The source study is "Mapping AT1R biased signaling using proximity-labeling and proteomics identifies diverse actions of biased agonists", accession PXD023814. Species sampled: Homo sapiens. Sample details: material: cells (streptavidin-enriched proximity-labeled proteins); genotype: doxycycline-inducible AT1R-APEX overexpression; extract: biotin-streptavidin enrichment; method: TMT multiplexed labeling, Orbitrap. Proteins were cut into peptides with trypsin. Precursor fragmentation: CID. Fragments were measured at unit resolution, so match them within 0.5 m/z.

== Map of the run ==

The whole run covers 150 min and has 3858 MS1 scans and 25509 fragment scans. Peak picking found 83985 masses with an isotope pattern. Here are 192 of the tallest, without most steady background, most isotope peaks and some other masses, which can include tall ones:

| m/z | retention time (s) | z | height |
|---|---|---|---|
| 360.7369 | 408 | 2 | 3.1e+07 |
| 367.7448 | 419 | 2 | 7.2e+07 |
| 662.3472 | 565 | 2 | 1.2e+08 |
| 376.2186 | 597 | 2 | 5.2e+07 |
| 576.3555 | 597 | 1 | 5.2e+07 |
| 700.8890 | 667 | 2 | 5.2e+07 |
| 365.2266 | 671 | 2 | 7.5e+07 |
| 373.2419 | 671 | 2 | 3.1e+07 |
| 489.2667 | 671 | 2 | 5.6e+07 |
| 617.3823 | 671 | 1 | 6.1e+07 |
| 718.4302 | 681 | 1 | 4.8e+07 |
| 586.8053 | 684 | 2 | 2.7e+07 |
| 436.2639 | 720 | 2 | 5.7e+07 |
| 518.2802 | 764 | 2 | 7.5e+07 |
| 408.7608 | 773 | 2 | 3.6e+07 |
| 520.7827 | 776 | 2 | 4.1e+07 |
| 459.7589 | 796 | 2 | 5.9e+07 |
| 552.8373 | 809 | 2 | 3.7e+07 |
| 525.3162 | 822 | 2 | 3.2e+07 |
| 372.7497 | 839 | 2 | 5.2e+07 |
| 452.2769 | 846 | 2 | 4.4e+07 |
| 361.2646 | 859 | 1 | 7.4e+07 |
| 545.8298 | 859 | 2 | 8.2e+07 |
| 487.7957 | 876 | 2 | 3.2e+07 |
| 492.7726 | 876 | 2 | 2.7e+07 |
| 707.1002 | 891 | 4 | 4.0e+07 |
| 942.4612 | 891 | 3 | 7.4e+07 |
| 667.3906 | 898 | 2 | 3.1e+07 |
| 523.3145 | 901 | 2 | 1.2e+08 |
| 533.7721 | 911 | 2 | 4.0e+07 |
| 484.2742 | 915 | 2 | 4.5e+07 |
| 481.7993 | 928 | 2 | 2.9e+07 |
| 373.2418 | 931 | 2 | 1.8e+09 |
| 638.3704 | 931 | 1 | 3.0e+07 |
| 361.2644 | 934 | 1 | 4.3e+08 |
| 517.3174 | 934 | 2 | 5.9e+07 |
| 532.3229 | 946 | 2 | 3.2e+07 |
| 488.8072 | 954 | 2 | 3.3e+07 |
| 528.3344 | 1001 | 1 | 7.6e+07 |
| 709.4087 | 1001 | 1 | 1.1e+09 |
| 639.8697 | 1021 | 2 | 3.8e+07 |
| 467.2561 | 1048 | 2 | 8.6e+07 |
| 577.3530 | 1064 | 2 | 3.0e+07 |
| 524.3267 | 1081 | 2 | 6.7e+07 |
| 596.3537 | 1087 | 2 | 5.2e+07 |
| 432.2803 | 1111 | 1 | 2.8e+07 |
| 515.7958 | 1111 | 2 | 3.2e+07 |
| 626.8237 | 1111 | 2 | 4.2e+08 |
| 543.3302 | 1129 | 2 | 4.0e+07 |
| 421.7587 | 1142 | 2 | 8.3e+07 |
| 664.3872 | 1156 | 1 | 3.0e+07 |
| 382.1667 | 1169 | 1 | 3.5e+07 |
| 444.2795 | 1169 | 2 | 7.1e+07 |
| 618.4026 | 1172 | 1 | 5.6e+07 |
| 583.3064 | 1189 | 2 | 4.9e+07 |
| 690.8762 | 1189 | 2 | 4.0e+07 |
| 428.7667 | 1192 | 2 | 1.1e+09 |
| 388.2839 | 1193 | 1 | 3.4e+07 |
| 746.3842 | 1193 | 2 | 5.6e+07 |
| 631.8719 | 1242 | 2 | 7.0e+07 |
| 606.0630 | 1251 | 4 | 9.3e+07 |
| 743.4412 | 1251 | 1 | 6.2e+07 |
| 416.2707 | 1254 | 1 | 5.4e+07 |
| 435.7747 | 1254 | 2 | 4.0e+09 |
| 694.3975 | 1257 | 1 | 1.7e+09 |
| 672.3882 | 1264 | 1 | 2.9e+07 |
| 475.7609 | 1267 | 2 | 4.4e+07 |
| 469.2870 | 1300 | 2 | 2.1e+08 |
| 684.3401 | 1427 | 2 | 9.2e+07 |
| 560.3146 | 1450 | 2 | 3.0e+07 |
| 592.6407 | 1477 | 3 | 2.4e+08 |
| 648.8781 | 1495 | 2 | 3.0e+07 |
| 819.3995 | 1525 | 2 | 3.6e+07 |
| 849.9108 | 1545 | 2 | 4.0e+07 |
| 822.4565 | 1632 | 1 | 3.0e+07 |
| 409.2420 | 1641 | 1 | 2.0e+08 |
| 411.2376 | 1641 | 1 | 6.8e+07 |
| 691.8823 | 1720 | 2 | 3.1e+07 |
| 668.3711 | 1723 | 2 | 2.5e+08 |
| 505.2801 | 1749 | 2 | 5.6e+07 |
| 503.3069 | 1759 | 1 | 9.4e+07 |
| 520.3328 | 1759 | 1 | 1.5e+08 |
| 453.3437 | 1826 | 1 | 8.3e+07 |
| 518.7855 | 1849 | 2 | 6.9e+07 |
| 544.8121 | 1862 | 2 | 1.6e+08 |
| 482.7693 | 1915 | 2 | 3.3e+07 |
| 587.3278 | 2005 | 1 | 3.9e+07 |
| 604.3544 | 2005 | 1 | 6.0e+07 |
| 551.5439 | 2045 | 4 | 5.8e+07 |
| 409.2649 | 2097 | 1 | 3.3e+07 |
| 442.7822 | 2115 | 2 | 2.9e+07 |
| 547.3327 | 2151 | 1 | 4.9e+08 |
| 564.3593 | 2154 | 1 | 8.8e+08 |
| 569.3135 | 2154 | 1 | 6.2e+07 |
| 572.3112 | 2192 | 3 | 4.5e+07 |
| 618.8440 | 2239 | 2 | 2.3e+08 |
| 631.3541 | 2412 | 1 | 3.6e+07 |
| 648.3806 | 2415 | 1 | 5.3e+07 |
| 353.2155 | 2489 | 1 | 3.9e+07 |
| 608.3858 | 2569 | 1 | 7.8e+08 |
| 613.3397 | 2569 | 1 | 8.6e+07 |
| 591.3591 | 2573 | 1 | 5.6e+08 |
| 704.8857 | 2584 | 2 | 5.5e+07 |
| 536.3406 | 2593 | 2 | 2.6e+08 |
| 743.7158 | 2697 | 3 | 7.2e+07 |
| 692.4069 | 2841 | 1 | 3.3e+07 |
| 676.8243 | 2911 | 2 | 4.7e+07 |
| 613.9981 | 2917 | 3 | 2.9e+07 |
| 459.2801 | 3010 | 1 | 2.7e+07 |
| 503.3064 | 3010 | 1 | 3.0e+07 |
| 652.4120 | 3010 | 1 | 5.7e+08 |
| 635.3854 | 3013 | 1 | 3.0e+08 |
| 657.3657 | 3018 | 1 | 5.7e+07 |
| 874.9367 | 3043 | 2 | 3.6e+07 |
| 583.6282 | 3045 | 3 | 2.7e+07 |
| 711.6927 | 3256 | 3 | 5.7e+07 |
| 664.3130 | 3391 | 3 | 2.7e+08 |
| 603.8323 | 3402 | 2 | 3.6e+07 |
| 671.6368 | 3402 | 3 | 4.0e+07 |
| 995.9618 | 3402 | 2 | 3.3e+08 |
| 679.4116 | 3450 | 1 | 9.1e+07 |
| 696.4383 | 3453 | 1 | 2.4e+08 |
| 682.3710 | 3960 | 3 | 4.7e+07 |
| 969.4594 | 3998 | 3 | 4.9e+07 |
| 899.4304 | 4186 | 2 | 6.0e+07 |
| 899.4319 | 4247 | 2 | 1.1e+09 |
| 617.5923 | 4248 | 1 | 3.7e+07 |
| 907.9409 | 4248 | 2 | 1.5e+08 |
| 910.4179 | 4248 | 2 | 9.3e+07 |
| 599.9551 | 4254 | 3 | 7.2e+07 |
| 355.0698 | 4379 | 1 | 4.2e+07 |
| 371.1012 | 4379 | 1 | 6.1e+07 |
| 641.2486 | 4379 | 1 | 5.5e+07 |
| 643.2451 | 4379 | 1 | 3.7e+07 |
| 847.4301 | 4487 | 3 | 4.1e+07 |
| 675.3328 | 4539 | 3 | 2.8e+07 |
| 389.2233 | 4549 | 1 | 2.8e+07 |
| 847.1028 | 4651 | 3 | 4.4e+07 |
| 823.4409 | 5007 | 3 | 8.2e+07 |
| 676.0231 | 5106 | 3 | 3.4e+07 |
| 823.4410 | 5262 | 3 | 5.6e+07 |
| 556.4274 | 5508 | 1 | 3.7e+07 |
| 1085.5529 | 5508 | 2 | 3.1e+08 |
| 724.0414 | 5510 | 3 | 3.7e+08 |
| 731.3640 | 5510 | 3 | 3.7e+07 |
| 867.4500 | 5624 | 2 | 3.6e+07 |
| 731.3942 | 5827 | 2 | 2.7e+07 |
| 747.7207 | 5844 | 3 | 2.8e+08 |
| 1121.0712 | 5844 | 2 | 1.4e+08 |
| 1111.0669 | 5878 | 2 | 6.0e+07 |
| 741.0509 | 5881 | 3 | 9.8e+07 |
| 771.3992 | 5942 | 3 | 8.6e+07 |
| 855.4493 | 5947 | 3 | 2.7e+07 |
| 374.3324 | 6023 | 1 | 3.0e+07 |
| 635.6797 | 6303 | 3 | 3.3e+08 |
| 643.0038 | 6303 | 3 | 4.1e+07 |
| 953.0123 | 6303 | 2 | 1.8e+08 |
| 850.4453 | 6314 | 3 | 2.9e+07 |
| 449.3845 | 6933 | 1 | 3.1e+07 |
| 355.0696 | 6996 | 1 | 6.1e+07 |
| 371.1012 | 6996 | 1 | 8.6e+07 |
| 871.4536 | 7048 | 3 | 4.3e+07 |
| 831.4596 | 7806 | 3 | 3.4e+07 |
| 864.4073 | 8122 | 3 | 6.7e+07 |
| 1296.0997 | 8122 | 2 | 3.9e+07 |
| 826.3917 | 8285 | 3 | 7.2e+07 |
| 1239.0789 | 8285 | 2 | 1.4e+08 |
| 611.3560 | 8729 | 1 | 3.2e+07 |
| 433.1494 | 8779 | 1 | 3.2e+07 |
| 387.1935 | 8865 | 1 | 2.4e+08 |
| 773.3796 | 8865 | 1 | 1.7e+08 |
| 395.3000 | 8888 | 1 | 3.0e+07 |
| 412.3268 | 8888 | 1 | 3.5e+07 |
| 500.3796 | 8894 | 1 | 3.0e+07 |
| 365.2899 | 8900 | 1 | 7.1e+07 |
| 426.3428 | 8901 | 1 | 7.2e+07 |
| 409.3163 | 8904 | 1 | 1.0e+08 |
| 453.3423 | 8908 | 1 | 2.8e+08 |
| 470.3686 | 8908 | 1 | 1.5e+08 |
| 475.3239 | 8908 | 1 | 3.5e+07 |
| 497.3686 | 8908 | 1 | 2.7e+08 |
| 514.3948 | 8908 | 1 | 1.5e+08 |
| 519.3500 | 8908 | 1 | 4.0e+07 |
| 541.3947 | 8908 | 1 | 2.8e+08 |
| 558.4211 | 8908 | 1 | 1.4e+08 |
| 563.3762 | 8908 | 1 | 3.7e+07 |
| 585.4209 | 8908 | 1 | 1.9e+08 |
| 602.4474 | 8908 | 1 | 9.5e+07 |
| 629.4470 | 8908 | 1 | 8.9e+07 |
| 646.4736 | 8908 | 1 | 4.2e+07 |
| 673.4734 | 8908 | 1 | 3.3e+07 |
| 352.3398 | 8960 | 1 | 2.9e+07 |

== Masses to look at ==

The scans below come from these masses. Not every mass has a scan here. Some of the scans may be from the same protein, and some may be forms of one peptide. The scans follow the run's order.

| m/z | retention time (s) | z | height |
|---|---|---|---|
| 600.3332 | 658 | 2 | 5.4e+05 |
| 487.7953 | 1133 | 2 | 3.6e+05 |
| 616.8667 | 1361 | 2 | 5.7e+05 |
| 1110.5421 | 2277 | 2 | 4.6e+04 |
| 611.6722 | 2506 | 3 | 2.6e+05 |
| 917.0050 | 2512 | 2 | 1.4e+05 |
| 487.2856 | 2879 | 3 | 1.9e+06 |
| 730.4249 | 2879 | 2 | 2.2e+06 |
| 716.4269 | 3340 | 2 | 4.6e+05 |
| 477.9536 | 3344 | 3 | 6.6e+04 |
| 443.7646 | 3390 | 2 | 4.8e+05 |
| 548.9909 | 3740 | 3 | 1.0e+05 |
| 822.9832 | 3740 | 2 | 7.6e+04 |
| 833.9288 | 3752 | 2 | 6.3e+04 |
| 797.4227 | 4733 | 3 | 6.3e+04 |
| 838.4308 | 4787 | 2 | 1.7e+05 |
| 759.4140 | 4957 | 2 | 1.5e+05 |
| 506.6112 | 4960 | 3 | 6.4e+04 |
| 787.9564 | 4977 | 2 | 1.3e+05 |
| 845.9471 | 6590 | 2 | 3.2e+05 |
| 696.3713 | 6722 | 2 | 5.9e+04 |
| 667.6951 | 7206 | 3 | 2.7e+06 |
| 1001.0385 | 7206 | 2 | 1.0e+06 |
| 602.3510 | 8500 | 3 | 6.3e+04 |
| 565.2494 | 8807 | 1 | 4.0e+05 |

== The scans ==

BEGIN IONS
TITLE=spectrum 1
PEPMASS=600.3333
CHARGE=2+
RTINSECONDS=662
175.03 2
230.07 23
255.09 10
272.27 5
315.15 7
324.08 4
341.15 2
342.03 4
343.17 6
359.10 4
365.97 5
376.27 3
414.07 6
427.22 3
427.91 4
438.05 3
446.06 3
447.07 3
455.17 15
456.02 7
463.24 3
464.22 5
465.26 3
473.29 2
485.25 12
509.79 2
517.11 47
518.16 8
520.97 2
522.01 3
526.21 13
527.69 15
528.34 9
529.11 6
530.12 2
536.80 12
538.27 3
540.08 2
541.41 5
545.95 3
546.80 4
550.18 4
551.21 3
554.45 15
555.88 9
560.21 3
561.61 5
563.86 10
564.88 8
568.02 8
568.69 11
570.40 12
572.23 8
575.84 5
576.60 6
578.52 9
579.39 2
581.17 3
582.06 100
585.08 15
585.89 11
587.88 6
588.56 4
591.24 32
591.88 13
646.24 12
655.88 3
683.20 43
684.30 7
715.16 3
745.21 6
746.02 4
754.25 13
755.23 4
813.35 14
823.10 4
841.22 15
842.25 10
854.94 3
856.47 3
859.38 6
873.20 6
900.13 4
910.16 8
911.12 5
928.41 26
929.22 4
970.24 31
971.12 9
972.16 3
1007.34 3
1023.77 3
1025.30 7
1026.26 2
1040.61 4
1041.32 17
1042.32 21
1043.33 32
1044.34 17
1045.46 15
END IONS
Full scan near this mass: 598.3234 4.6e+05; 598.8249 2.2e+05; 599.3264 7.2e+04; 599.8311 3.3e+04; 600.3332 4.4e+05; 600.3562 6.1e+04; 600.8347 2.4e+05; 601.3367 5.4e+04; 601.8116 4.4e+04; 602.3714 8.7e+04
What each peak is:
* 175.03 = y(1)
* 255.09 = y(2)-NH3
* 341.15 = y(3)-H2O
* 359.10 = y(3)
* 427.22 = a(2)
* 438.05 = b(2)-NH3
* 446.06 = y(4)
* 455.17 = b(2)
* 517.11 = y(5)
* 518.16 = y(5) iso1
* 526.21 = a(3)
* 554.45 = b(3)
* 591.24 = precursor-H2O++
* 646.24 = y(6)
* 683.20 = b(4)
* 684.30 = b(4) iso1
* 745.21 = y(7)
* 746.02 = y(7) iso1
* 754.25 = b(5)
* 755.23 = b(5) iso1
* 813.35 = a(6)
* 841.22 = b(6)
* 842.25 = b(6) iso1
* 928.41 = b(7)
* 929.22 = b(7) iso1
* 1007.34 = b(8)-H2O
* 1025.30 = b(8)
* 1026.26 = b(8) iso1
Peptide call: (+229.16)-PQVEASSPR
ID confidence: 90%
Alternative assignments: (+229.16)-GTEQVPSPR, probability 5%
The fragments do not clearly separate these candidates.

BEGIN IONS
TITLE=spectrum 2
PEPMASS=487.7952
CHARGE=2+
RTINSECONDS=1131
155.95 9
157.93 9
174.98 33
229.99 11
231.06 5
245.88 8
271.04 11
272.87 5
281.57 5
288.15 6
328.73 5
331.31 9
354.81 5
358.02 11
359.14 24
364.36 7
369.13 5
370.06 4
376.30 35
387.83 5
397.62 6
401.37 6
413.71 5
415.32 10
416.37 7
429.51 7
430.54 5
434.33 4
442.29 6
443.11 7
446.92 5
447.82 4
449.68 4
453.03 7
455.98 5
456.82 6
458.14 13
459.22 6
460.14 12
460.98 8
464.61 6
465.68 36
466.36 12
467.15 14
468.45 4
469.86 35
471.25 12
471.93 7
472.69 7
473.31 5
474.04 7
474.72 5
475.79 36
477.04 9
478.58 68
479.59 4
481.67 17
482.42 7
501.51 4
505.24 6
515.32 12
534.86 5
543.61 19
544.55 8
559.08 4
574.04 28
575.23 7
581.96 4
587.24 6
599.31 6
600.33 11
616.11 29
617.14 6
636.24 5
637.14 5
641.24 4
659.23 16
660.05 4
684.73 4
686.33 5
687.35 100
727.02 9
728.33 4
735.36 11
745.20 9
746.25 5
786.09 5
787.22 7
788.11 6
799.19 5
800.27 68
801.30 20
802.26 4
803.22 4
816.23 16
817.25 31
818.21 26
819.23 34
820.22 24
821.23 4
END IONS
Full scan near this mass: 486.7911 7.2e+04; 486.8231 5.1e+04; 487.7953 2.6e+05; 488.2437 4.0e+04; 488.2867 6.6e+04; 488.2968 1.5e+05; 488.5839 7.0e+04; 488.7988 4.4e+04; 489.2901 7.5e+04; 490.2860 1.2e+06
What each peak is:
* 157.93 = y(1)-NH3
* 174.98 = y(1)
* 271.04 = y(2)-NH3
* 288.15 = y(2)
* 359.14 = b(1)
* 458.14 = y(4)
* 460.14 = b(2)
* 478.58 = precursor-H2O++
* 515.32 = y(5)
* 574.04 = b(4)
* 575.23 = b(4) iso1
* 616.11 = y(6)
* 617.14 = y(6) iso1
* 687.35 = b(5)
* 800.27 = b(6)
* 801.30 = b(6) iso1
Peptide call: (+229.16)-ETGGILR
ID confidence: 95%

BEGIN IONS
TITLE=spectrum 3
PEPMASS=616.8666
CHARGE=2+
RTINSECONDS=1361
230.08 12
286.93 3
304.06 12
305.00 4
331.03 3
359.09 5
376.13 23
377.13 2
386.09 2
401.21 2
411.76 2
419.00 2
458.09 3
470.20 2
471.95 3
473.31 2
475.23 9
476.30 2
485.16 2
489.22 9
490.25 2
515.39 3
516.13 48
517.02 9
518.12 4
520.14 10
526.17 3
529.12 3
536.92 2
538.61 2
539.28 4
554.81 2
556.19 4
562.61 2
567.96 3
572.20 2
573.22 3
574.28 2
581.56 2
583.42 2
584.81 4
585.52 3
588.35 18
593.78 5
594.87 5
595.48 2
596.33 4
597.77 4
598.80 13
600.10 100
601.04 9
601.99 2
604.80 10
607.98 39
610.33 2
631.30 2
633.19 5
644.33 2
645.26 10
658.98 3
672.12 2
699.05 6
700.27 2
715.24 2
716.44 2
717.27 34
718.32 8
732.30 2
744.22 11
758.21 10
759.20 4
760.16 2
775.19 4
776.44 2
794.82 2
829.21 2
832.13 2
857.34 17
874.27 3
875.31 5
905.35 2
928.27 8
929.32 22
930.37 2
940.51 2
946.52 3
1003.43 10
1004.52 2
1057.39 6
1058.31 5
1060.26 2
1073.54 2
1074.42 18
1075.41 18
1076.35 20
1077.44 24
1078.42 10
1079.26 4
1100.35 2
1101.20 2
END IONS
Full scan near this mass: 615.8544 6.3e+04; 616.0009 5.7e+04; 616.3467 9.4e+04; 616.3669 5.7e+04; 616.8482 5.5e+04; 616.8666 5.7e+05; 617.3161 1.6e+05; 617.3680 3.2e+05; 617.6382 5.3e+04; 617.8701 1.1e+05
What each peak is:
* 376.13 = y(1)
* 377.13 = y(1) iso1
* 401.21 = b(2)
* 475.23 = y(2)
* 476.30 = y(2) iso1
* 516.13 = b(3)
* 517.02 = b(3) iso1
* 588.35 = y(3)
* 607.98 = precursor-H2O++
* 645.26 = b(4)
* 717.27 = y(4)
* 718.32 = y(4) iso1
* 758.21 = b(5)
* 759.20 = b(5) iso1
* 857.34 = b(6)
* 929.32 = y(6)-NH3
* 930.37 = y(6)-NH3 iso1
* 946.52 = y(6)
Peptide call: (+229.16)-GNDELVK(+229.16)
ID confidence: 99%

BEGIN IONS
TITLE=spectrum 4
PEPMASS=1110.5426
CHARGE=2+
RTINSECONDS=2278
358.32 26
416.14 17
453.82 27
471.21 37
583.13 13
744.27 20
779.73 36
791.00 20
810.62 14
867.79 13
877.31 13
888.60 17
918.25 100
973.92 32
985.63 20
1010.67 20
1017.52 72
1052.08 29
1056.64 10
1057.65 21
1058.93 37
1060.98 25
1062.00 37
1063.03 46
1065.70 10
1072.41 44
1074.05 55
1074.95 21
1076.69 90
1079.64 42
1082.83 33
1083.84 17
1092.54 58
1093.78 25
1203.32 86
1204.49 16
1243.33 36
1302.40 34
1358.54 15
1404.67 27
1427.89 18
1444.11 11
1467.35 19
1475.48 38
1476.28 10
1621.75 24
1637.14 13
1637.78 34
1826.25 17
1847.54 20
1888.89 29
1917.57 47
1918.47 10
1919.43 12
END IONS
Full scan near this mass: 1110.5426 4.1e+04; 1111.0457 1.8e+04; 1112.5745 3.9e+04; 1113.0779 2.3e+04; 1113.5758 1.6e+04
What each peak is:
* 358.32 = b(1)
* 471.21 = b(2)
* 744.27 = b(4) or y(7)
* 918.25 = y(9)
* 1017.52 = y(10)
* 1203.32 = b(8)
* 1204.49 = b(8) iso1
* 1302.40 = b(9)
* 1358.54 = y(13)-NH3
* 1917.57 = b(16)
* 1918.47 = b(16) iso1
Peptide call: (+229.16)-QLLC(+57.02)TNEDVSSPASADQR
ID confidence: 90%

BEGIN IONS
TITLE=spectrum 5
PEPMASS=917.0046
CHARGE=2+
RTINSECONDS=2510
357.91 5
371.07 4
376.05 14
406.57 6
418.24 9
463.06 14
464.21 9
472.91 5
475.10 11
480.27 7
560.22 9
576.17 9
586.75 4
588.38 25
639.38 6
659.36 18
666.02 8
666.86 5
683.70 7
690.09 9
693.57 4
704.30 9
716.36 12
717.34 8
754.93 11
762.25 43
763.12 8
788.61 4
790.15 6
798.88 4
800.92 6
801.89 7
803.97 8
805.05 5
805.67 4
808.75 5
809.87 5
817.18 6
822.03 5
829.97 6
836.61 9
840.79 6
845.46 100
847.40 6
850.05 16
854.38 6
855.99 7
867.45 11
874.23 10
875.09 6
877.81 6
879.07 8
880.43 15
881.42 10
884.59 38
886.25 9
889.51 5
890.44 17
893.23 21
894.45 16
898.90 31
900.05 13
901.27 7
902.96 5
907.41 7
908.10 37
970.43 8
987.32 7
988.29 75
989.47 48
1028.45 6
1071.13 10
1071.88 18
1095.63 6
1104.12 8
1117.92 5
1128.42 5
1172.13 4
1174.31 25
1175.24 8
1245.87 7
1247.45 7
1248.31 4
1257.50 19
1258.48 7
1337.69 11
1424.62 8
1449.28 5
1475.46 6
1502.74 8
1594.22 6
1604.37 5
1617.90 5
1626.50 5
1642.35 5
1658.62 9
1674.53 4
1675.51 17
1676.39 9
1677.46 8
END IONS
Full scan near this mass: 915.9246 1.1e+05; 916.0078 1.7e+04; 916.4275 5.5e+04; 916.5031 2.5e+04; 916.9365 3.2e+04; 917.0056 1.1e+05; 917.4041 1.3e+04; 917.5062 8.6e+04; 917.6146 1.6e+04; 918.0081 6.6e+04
What each peak is:
* 376.05 = y(1)
* 418.24 = b(2)
* 463.06 = y(2)
* 475.10 = b(3)
* 560.22 = a(4)
* 576.17 = y(3)
* 588.38 = b(4)
* 659.36 = b(5)
* 716.36 = b(6)
* 762.25 = y(5)
* 763.12 = y(5) iso1
* 845.46 = b(7)
* 874.23 = y(6)-NH3
* 875.09 = y(6)-NH3 iso1
* 908.10 = precursor-H2O++
* 970.43 = y(7)-H2O
* 988.29 = y(7)
* 989.47 = y(7) iso1
* 1128.42 = b(10)
* 1174.31 = y(9)
* 1175.24 = y(9) iso1
* 1257.50 = b(11)
* 1258.48 = b(11) iso1
* 1502.74 = y(13)
Peptide call: (+229.16)-TSGLAGEPEGELSK(+229.16)
ID confidence: 99%

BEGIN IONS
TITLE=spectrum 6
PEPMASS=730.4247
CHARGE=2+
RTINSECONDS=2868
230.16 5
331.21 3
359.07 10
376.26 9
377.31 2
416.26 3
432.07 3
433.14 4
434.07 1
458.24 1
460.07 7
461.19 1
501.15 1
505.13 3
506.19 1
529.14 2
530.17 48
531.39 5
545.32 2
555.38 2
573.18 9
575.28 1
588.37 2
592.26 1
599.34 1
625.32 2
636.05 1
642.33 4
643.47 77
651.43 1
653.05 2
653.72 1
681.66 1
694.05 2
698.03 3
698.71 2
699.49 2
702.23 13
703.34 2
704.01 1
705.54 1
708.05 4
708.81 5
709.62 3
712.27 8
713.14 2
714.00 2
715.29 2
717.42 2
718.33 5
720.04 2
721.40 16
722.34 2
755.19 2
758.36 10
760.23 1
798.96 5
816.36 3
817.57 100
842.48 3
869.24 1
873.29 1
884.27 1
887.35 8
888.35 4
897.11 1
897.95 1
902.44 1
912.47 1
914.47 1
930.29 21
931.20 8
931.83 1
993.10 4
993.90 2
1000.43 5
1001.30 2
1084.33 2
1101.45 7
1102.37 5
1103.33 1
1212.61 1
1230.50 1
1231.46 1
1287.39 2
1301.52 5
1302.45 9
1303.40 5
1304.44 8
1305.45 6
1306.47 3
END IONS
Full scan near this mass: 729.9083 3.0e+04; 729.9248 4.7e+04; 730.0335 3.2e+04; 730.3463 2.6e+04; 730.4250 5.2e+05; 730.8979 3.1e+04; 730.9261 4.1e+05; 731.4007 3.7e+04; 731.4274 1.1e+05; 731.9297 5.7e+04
What each peak is:
* 331.21 = a(1)
* 359.07 = b(1)
* 376.26 = y(1)
* 377.31 = y(1) iso1
* 432.07 = a(2)
* 433.14 = y(2)
* 434.07 = y(2) iso1
* 460.07 = b(2)
* 461.19 = b(2) iso1
* 530.17 = y(3)
* 545.32 = a(3)
* 573.18 = b(3)
* 625.32 = y(4)-H2O
* 643.47 = y(4)
* 702.23 = b(4)
* 703.34 = b(4) iso1
* 721.40 = precursor-H2O++
* 758.36 = y(5)
* 887.35 = y(6)
* 888.35 = y(6) iso1
* 930.29 = b(6)
* 931.20 = b(6) iso1
* 1000.43 = y(7)
* 1001.30 = y(7) iso1
* 1101.45 = y(8)
* 1102.37 = y(8) iso1
Peptide call: (+229.16)-ETIEDLPGK(+229.16)
ID confidence: 99%

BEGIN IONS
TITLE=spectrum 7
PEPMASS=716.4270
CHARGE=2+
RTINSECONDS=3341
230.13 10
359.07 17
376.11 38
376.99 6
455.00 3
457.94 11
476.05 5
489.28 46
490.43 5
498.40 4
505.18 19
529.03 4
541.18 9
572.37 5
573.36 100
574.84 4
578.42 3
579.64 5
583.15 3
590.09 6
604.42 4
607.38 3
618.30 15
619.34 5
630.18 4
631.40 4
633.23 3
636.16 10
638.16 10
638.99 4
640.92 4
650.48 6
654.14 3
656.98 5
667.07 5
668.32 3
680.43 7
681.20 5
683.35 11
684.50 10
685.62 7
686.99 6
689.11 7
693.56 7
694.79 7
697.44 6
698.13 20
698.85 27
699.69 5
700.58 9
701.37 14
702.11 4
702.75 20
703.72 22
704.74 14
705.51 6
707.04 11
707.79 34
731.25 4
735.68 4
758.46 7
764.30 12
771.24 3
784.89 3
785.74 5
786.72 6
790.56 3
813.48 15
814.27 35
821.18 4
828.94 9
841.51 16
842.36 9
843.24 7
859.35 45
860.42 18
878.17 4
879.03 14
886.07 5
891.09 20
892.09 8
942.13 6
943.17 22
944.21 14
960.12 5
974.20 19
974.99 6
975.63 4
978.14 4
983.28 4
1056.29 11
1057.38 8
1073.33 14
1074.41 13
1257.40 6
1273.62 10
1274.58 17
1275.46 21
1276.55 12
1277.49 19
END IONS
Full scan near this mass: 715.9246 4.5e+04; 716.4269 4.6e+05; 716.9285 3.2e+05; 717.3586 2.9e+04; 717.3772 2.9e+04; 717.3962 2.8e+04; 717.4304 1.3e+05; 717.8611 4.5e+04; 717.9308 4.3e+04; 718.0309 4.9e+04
What each peak is:
* 359.07 = b(1)
* 376.11 = y(1)
* 376.99 = y(1) iso1
* 457.94 = b(2)
* 489.28 = y(2)
* 490.43 = y(2) iso1
* 573.36 = b(3)
* 618.30 = y(3)
* 619.34 = y(3) iso1
* 683.35 = b(4)-H2O
* 701.37 = b(4)
* 731.25 = y(4)
* 814.27 = b(5)
* 859.35 = y(5)
* 860.42 = y(5) iso1
* 943.17 = b(6)
* 944.21 = b(6) iso1
* 974.20 = y(6)
* 1056.29 = b(7)
* 1057.38 = b(7) iso1
* 1073.33 = y(7)
Peptide call: (+229.16)-EVDQIELK(+229.16)
ID confidence: 99%

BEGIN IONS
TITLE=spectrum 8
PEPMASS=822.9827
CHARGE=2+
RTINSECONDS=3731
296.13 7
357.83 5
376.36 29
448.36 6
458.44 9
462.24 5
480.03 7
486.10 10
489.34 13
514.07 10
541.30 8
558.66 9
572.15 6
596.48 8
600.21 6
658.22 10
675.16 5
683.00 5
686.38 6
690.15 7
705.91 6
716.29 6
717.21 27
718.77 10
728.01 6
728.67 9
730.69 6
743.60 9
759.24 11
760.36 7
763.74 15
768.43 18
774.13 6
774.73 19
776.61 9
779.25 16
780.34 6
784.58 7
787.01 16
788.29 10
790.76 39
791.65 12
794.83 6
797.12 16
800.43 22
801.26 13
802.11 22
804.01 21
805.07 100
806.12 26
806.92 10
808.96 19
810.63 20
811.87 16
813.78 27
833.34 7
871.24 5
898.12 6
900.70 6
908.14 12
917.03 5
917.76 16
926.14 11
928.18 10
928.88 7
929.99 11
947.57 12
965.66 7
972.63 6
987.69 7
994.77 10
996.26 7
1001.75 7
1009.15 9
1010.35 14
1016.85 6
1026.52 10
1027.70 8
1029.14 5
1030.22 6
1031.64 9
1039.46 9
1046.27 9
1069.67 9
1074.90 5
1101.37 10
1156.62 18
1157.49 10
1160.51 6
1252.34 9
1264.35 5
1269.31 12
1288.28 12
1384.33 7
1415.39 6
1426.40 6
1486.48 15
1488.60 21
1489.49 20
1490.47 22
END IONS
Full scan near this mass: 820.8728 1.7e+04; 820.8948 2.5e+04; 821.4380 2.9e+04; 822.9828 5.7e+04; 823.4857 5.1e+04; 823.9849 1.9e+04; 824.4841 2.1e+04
What each peak is:
* 376.36 = y(1)
* 458.44 = a(2)
* 486.10 = b(2)
* 489.34 = y(2)
* 728.67 = b(4)
* 917.76 = y(6)
* 1156.62 = b(8)
* 1157.49 = b(8) iso1
Peptide call: (+229.16)-QQLEAEVELK(+229.16)
ID confidence: 99%

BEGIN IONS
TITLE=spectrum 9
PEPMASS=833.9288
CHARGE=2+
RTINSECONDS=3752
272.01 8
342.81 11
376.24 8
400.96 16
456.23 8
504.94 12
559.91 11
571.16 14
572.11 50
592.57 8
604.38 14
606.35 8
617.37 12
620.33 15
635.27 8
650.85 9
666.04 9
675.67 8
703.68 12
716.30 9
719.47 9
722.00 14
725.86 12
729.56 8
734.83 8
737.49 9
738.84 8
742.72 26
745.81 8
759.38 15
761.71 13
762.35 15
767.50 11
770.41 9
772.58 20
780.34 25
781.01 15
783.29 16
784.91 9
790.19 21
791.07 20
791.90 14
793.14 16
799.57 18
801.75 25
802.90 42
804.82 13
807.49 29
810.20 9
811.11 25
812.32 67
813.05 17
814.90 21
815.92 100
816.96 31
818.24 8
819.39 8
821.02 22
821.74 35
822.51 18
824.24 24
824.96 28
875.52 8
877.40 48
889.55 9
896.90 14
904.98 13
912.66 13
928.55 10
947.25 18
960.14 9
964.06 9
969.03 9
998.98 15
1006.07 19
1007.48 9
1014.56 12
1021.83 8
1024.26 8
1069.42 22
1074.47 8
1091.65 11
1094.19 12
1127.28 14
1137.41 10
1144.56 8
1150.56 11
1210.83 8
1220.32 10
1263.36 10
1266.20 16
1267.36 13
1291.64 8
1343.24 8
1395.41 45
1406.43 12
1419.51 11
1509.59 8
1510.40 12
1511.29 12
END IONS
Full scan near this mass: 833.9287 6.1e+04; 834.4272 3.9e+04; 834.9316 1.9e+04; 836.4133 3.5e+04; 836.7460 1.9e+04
What each peak is:
* 272.01 = y(2)
* 376.24 = a(2)
* 400.96 = y(3)
* 604.38 = b(4)
* 675.67 = y(12)++
* 762.35 = b(6)
* 790.19 = y(6)
* 824.96 = precursor-H2O++
* 877.40 = b(7)
* 1137.41 = b(9)
* 1150.56 = y(10)
* 1263.36 = y(11)
* 1395.41 = b(11)
Peptide call: (+229.16)-SSISSADLFEEPR
ID confidence: 80%
Alternative assignments: something else, probability 20%

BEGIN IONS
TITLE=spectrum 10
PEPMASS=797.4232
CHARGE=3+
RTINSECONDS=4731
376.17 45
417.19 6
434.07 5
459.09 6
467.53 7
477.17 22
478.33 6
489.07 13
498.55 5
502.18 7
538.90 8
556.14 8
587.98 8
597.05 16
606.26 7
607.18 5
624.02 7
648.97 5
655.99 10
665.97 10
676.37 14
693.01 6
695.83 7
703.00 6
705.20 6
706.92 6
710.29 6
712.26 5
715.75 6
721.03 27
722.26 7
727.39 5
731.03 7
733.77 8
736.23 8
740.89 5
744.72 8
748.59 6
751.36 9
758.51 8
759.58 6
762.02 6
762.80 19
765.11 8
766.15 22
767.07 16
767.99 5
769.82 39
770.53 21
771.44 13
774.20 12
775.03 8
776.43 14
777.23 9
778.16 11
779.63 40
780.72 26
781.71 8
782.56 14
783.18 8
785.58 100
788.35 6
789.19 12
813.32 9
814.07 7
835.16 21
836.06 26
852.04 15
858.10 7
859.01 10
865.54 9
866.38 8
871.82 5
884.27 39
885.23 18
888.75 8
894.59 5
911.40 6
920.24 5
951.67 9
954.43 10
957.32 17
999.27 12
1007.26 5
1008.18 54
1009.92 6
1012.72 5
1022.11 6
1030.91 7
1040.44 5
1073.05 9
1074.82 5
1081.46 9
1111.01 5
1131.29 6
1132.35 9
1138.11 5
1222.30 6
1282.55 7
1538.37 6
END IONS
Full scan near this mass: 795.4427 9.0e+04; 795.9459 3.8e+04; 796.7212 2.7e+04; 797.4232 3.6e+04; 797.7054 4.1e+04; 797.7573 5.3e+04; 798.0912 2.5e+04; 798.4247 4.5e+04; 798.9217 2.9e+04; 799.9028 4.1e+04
What each peak is:
* 376.17 = y(1)
* 459.09 = y(2)-H2O
* 477.17 = y(2)
* 478.33 = y(2) iso1
* 502.18 = b(3)
* 597.05 = b(10)-H2O++
* 655.99 = b(11)++
* 705.20 = y(10)++
* 712.26 = b(5)
* 721.03 = y(4)
* 769.82 = b(13)++
* 789.19 = y(12)++
* 813.32 = b(6)
* 835.16 = b(14)++ or y(5)-NH3
* 852.04 = y(5)
* 884.27 = b(7)
* 885.23 = b(7) iso1
* 957.32 = b(16)++
* 1008.18 = b(17)++
Peptide call: (+229.16)-SNAPITAPTEVEVMDETK(+229.16)
ID confidence: 99%

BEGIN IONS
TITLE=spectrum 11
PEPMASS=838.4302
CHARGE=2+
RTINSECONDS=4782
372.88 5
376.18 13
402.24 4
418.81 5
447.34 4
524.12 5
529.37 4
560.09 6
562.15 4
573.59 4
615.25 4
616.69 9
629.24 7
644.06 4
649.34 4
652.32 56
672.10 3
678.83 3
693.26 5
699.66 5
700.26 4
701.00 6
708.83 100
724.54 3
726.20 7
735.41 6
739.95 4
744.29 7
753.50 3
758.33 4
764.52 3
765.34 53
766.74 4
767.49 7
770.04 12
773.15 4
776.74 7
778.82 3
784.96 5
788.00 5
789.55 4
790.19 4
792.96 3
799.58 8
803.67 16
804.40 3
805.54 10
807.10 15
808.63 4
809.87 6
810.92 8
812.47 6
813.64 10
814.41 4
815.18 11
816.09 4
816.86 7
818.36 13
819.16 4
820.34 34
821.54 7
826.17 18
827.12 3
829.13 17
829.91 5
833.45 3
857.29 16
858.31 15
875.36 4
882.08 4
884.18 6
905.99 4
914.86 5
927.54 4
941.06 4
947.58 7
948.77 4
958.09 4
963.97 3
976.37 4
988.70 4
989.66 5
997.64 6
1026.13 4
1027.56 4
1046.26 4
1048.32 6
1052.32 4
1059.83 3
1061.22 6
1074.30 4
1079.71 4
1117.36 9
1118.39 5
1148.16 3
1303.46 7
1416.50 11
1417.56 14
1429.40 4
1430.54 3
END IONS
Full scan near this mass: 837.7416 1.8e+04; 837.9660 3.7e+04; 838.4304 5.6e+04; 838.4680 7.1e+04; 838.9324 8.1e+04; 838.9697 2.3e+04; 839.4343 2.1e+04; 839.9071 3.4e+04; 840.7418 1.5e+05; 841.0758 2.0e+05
What each peak is:
* 815.18 = y(8)
* 816.09 = y(8) iso1
* 829.13 = precursor-H2O++
* 1046.26 = b(8)
* 1117.36 = b(9)
* 1118.39 = b(9) iso1
* 1303.46 = b(11)
* 1416.50 = b(12)
Peptide call: (+229.16)-GIEAC(+57.02)TNAADALLQ
ID confidence: 60%
Alternative assignments: something else, probability 40%

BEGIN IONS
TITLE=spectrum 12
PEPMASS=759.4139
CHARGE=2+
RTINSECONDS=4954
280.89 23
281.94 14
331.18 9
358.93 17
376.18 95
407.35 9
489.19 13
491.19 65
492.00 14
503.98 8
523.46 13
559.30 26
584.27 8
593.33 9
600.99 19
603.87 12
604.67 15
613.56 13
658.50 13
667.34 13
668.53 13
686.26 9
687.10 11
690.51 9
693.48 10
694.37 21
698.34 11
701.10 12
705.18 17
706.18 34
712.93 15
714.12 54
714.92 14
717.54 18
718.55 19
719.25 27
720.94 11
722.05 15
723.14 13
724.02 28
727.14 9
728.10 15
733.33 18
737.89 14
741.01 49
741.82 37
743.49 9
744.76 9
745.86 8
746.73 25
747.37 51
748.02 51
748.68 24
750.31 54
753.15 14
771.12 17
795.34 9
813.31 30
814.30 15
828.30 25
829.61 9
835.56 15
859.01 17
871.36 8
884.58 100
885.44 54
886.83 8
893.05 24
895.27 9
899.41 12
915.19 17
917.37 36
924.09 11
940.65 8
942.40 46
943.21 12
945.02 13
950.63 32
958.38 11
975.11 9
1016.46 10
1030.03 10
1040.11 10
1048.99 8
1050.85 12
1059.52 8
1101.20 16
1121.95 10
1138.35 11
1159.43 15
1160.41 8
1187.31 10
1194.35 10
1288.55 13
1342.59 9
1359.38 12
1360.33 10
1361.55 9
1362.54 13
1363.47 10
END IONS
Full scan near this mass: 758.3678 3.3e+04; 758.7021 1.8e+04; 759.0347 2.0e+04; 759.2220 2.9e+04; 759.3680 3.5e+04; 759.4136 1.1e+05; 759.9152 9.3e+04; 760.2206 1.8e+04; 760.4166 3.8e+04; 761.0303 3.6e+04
What each peak is:
* 331.18 = a(1)
* 358.93 = b(1)
* 600.99 = b(3)
* 686.26 = a(4)
* 705.18 = y(6)
* 714.12 = b(4)
* 714.92 = b(4) iso1
* 750.31 = precursor-H2O++
* 795.34 = b(5)-H2O
* 813.31 = b(5)
* 814.30 = b(5) iso1
* 884.58 = b(6)
* 885.44 = b(6) iso1
* 917.37 = y(8)
* 1159.43 = y(10)
* 1160.41 = y(10) iso1
Peptide call: (+229.16)-ELELVAC(+57.02)GLER
ID confidence: 98%

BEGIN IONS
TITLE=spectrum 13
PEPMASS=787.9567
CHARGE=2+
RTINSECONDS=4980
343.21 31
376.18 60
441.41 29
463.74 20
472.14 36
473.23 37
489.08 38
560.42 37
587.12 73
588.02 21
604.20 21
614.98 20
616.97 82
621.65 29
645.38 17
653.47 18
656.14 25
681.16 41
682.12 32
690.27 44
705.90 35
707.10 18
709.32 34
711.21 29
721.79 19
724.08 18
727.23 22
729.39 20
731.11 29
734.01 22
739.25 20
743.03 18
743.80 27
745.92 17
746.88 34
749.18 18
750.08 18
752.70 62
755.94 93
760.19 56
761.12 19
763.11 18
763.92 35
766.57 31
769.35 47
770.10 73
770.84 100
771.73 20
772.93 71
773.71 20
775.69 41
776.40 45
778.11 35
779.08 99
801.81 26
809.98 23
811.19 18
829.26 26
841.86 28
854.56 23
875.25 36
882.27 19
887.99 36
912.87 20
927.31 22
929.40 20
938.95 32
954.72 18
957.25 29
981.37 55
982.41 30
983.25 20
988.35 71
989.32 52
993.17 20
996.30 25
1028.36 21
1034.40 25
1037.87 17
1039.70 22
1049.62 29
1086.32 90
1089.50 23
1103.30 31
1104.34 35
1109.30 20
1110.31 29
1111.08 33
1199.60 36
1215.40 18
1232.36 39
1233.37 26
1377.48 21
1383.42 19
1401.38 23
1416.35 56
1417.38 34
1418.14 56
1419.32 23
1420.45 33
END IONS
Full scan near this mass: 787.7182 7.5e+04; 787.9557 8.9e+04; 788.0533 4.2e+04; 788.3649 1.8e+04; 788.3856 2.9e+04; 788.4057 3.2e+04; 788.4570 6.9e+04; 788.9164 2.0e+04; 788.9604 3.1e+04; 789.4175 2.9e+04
What each peak is:
* 343.21 = b(1)
* 376.18 = y(1)
* 472.14 = b(2)
* 489.08 = y(2)
* 587.12 = b(3)
* 588.02 = b(3) iso1
* 616.97 = y(8)++
* 779.08 = precursor-H2O++
* 829.26 = b(5)
* 875.25 = y(5)
* 957.25 = b(6)
* 988.35 = y(6)
* 989.32 = y(6) iso1
* 1086.32 = b(7)
* 1103.30 = y(7)
* 1199.60 = b(8)
* 1215.40 = y(8)-NH3
* 1232.36 = y(8)
* 1233.37 = y(8) iso1
Peptide call: (+229.16)-IEDLEQEIK(+229.16)
ID confidence: 99%

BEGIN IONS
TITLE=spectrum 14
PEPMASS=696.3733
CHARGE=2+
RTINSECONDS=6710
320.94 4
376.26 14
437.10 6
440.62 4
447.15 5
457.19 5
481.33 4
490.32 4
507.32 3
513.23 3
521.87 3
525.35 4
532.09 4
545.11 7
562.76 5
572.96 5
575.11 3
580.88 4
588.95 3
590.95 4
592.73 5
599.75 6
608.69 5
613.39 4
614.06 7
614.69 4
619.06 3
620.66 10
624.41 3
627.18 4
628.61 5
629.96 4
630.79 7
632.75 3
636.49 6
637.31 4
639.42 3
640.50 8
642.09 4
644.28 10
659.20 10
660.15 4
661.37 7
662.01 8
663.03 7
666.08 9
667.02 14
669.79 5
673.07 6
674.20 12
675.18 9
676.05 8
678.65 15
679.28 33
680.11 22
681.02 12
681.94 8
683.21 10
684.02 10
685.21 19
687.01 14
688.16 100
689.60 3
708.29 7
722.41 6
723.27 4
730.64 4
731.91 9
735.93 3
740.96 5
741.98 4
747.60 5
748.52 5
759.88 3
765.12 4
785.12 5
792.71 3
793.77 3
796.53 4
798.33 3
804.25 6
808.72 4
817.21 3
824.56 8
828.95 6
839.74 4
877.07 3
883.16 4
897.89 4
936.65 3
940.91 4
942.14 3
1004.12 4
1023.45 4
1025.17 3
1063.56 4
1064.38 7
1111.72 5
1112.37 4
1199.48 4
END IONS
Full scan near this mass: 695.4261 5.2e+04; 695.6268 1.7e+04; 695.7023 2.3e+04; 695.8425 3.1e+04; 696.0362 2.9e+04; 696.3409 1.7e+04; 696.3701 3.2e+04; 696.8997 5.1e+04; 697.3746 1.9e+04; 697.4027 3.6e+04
What each peak is: none made
Peptide call: none found

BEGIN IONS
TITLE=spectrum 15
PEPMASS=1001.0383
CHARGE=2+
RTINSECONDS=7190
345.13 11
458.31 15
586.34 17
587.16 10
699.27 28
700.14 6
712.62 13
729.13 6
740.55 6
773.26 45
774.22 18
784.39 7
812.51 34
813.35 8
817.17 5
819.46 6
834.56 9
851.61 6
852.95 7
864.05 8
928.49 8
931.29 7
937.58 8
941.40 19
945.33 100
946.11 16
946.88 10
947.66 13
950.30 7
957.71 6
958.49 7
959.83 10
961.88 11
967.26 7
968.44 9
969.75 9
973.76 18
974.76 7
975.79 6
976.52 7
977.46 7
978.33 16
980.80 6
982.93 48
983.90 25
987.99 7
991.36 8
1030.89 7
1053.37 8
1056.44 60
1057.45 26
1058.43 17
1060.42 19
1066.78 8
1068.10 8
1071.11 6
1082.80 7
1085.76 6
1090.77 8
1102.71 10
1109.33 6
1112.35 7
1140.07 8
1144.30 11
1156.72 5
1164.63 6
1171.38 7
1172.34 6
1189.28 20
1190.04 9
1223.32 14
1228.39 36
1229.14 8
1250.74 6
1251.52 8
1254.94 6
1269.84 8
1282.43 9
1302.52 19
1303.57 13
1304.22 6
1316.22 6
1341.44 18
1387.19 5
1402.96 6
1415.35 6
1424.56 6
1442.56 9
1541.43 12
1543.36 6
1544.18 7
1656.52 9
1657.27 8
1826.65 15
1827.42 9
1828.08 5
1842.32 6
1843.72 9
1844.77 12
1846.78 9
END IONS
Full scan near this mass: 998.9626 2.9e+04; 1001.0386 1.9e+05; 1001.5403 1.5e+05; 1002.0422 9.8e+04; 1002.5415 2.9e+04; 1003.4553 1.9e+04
What each peak is:
* 345.13 = b(1)
* 458.31 = b(2)
* 586.34 = b(3)
* 699.27 = b(4)
* 700.14 = b(4) iso1
* 773.26 = y(7)
* 774.22 = y(7) iso1
* 784.39 = a(5)
* 812.51 = b(5)
* 813.35 = b(5) iso1
* 941.40 = b(6)
* 945.33 = y(9)
* 1056.44 = b(7)
* 1057.45 = b(7) iso1
* 1060.42 = y(10)
* 1171.38 = y(11)-H2O
* 1189.28 = y(11)
* 1228.39 = b(9)
* 1302.52 = y(12)
* 1303.57 = y(12) iso1
* 1341.44 = b(10)
* 1424.56 = b(11)-H2O
* 1442.56 = b(11)
* 1541.43 = b(12)
* 1656.52 = y(15)
* 1826.65 = b(15)
Peptide call: (+229.16)-DLQLLEDGDLTVIGDR
ID confidence: 99%

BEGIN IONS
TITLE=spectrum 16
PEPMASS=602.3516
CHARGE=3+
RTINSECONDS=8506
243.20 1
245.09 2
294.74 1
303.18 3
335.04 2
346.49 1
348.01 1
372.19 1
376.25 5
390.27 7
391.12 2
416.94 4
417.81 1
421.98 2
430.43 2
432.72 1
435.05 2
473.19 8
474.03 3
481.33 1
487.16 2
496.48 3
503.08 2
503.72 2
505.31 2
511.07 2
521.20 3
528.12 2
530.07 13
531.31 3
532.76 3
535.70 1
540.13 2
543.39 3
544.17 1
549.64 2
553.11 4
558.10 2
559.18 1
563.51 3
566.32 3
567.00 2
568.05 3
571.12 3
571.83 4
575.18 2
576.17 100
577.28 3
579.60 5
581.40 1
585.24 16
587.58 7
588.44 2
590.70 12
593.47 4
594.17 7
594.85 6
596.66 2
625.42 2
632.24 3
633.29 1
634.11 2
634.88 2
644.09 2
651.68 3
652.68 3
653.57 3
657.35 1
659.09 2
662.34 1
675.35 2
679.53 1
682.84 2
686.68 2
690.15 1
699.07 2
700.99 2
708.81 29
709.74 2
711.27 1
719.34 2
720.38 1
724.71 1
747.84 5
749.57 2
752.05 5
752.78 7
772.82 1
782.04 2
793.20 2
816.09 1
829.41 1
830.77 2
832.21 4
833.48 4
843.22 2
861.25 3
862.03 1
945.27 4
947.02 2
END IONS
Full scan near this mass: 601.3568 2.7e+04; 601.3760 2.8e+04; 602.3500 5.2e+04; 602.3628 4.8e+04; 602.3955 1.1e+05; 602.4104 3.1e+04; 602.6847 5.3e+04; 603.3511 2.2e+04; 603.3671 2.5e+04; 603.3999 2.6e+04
What each peak is:
* 303.18 = y(2)
* 390.27 = y(3)
* 391.12 = y(3) iso1
* 473.19 = b(6)++
* 503.08 = y(4)
* 530.07 = b(7)++
* 632.24 = y(5)
* 633.29 = y(5) iso1
* 708.81 = b(10)++
Peptide call: (+229.16)-IQTFLLLDEISQR
ID confidence: 90%

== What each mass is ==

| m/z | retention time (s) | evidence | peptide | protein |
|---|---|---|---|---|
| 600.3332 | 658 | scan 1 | (+229.16)-PQVEASSPR | - |
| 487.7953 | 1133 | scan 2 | (+229.16)-ETGGILR | SMC2 |
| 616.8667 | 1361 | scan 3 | (+229.16)-GNDELVK(+229.16) | NCAPD2 |
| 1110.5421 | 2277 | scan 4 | (+229.16)-QLLC(+57.02)TNEDVSSPASADQR | SFXN4 |
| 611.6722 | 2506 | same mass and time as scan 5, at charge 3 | (+229.16)-TSGLAGEPEGELSK(+229.16) | MIA3 |
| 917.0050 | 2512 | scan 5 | (+229.16)-TSGLAGEPEGELSK(+229.16) | MIA3 |
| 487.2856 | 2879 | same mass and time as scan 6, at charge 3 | (+229.16)-ETIEDLPGK(+229.16) | ABCC4 |
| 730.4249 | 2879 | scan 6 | (+229.16)-ETIEDLPGK(+229.16) | ABCC4 |
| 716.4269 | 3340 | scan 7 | (+229.16)-EVDQIELK(+229.16) | EXOC1 |
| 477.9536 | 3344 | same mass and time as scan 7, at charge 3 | (+229.16)-EVDQIELK(+229.16) | EXOC1 |
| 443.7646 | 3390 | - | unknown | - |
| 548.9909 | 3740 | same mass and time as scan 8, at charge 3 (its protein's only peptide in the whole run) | (+229.16)-QQLEAEVELK(+229.16) | CAMSAP1 (rests on one peptide) |
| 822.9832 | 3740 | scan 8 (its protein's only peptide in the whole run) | (+229.16)-QQLEAEVELK(+229.16) | CAMSAP1 (rests on one peptide) |
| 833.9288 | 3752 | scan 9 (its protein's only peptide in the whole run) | (+229.16)-SSISSADLFEEPR (uncertain) | ARFGAP3, if the peptide is right (rests on one peptide) |
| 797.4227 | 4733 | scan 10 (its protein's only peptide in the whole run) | (+229.16)-SNAPITAPTEVEVMDETK(+229.16) | CSNK1G3 (rests on one peptide) |
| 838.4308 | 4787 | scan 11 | (+229.16)-GIEAC(+57.02)TNAADALLQ (uncertain) | EXOC1, if the peptide is right |
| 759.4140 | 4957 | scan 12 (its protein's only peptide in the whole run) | (+229.16)-ELELVAC(+57.02)GLER | LRRC8E (rests on one peptide) |
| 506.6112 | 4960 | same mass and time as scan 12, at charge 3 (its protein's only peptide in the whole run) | (+229.16)-ELELVAC(+57.02)GLER | LRRC8E (rests on one peptide) |
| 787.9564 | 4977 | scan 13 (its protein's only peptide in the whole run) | (+229.16)-IEDLEQEIK(+229.16) | GCC2 (rests on one peptide) |
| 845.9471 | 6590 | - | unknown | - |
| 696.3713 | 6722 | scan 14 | unknown | - |
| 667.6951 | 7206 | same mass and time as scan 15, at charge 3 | (+229.16)-DLQLLEDGDLTVIGDR | ABCC4 |
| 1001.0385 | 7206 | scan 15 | (+229.16)-DLQLLEDGDLTVIGDR | ABCC4 |
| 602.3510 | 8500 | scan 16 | (+229.16)-IQTFLLLDEISQR | ABCC4 |
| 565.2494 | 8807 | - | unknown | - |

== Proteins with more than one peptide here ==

- Scans 6, 15 and 16: 3 peptides of ATP-binding cassette sub-family C member 4 (ABCC4, O15439). These scans cover residues 386-398, 516-531 and 1157-1165 of its 1325 residues.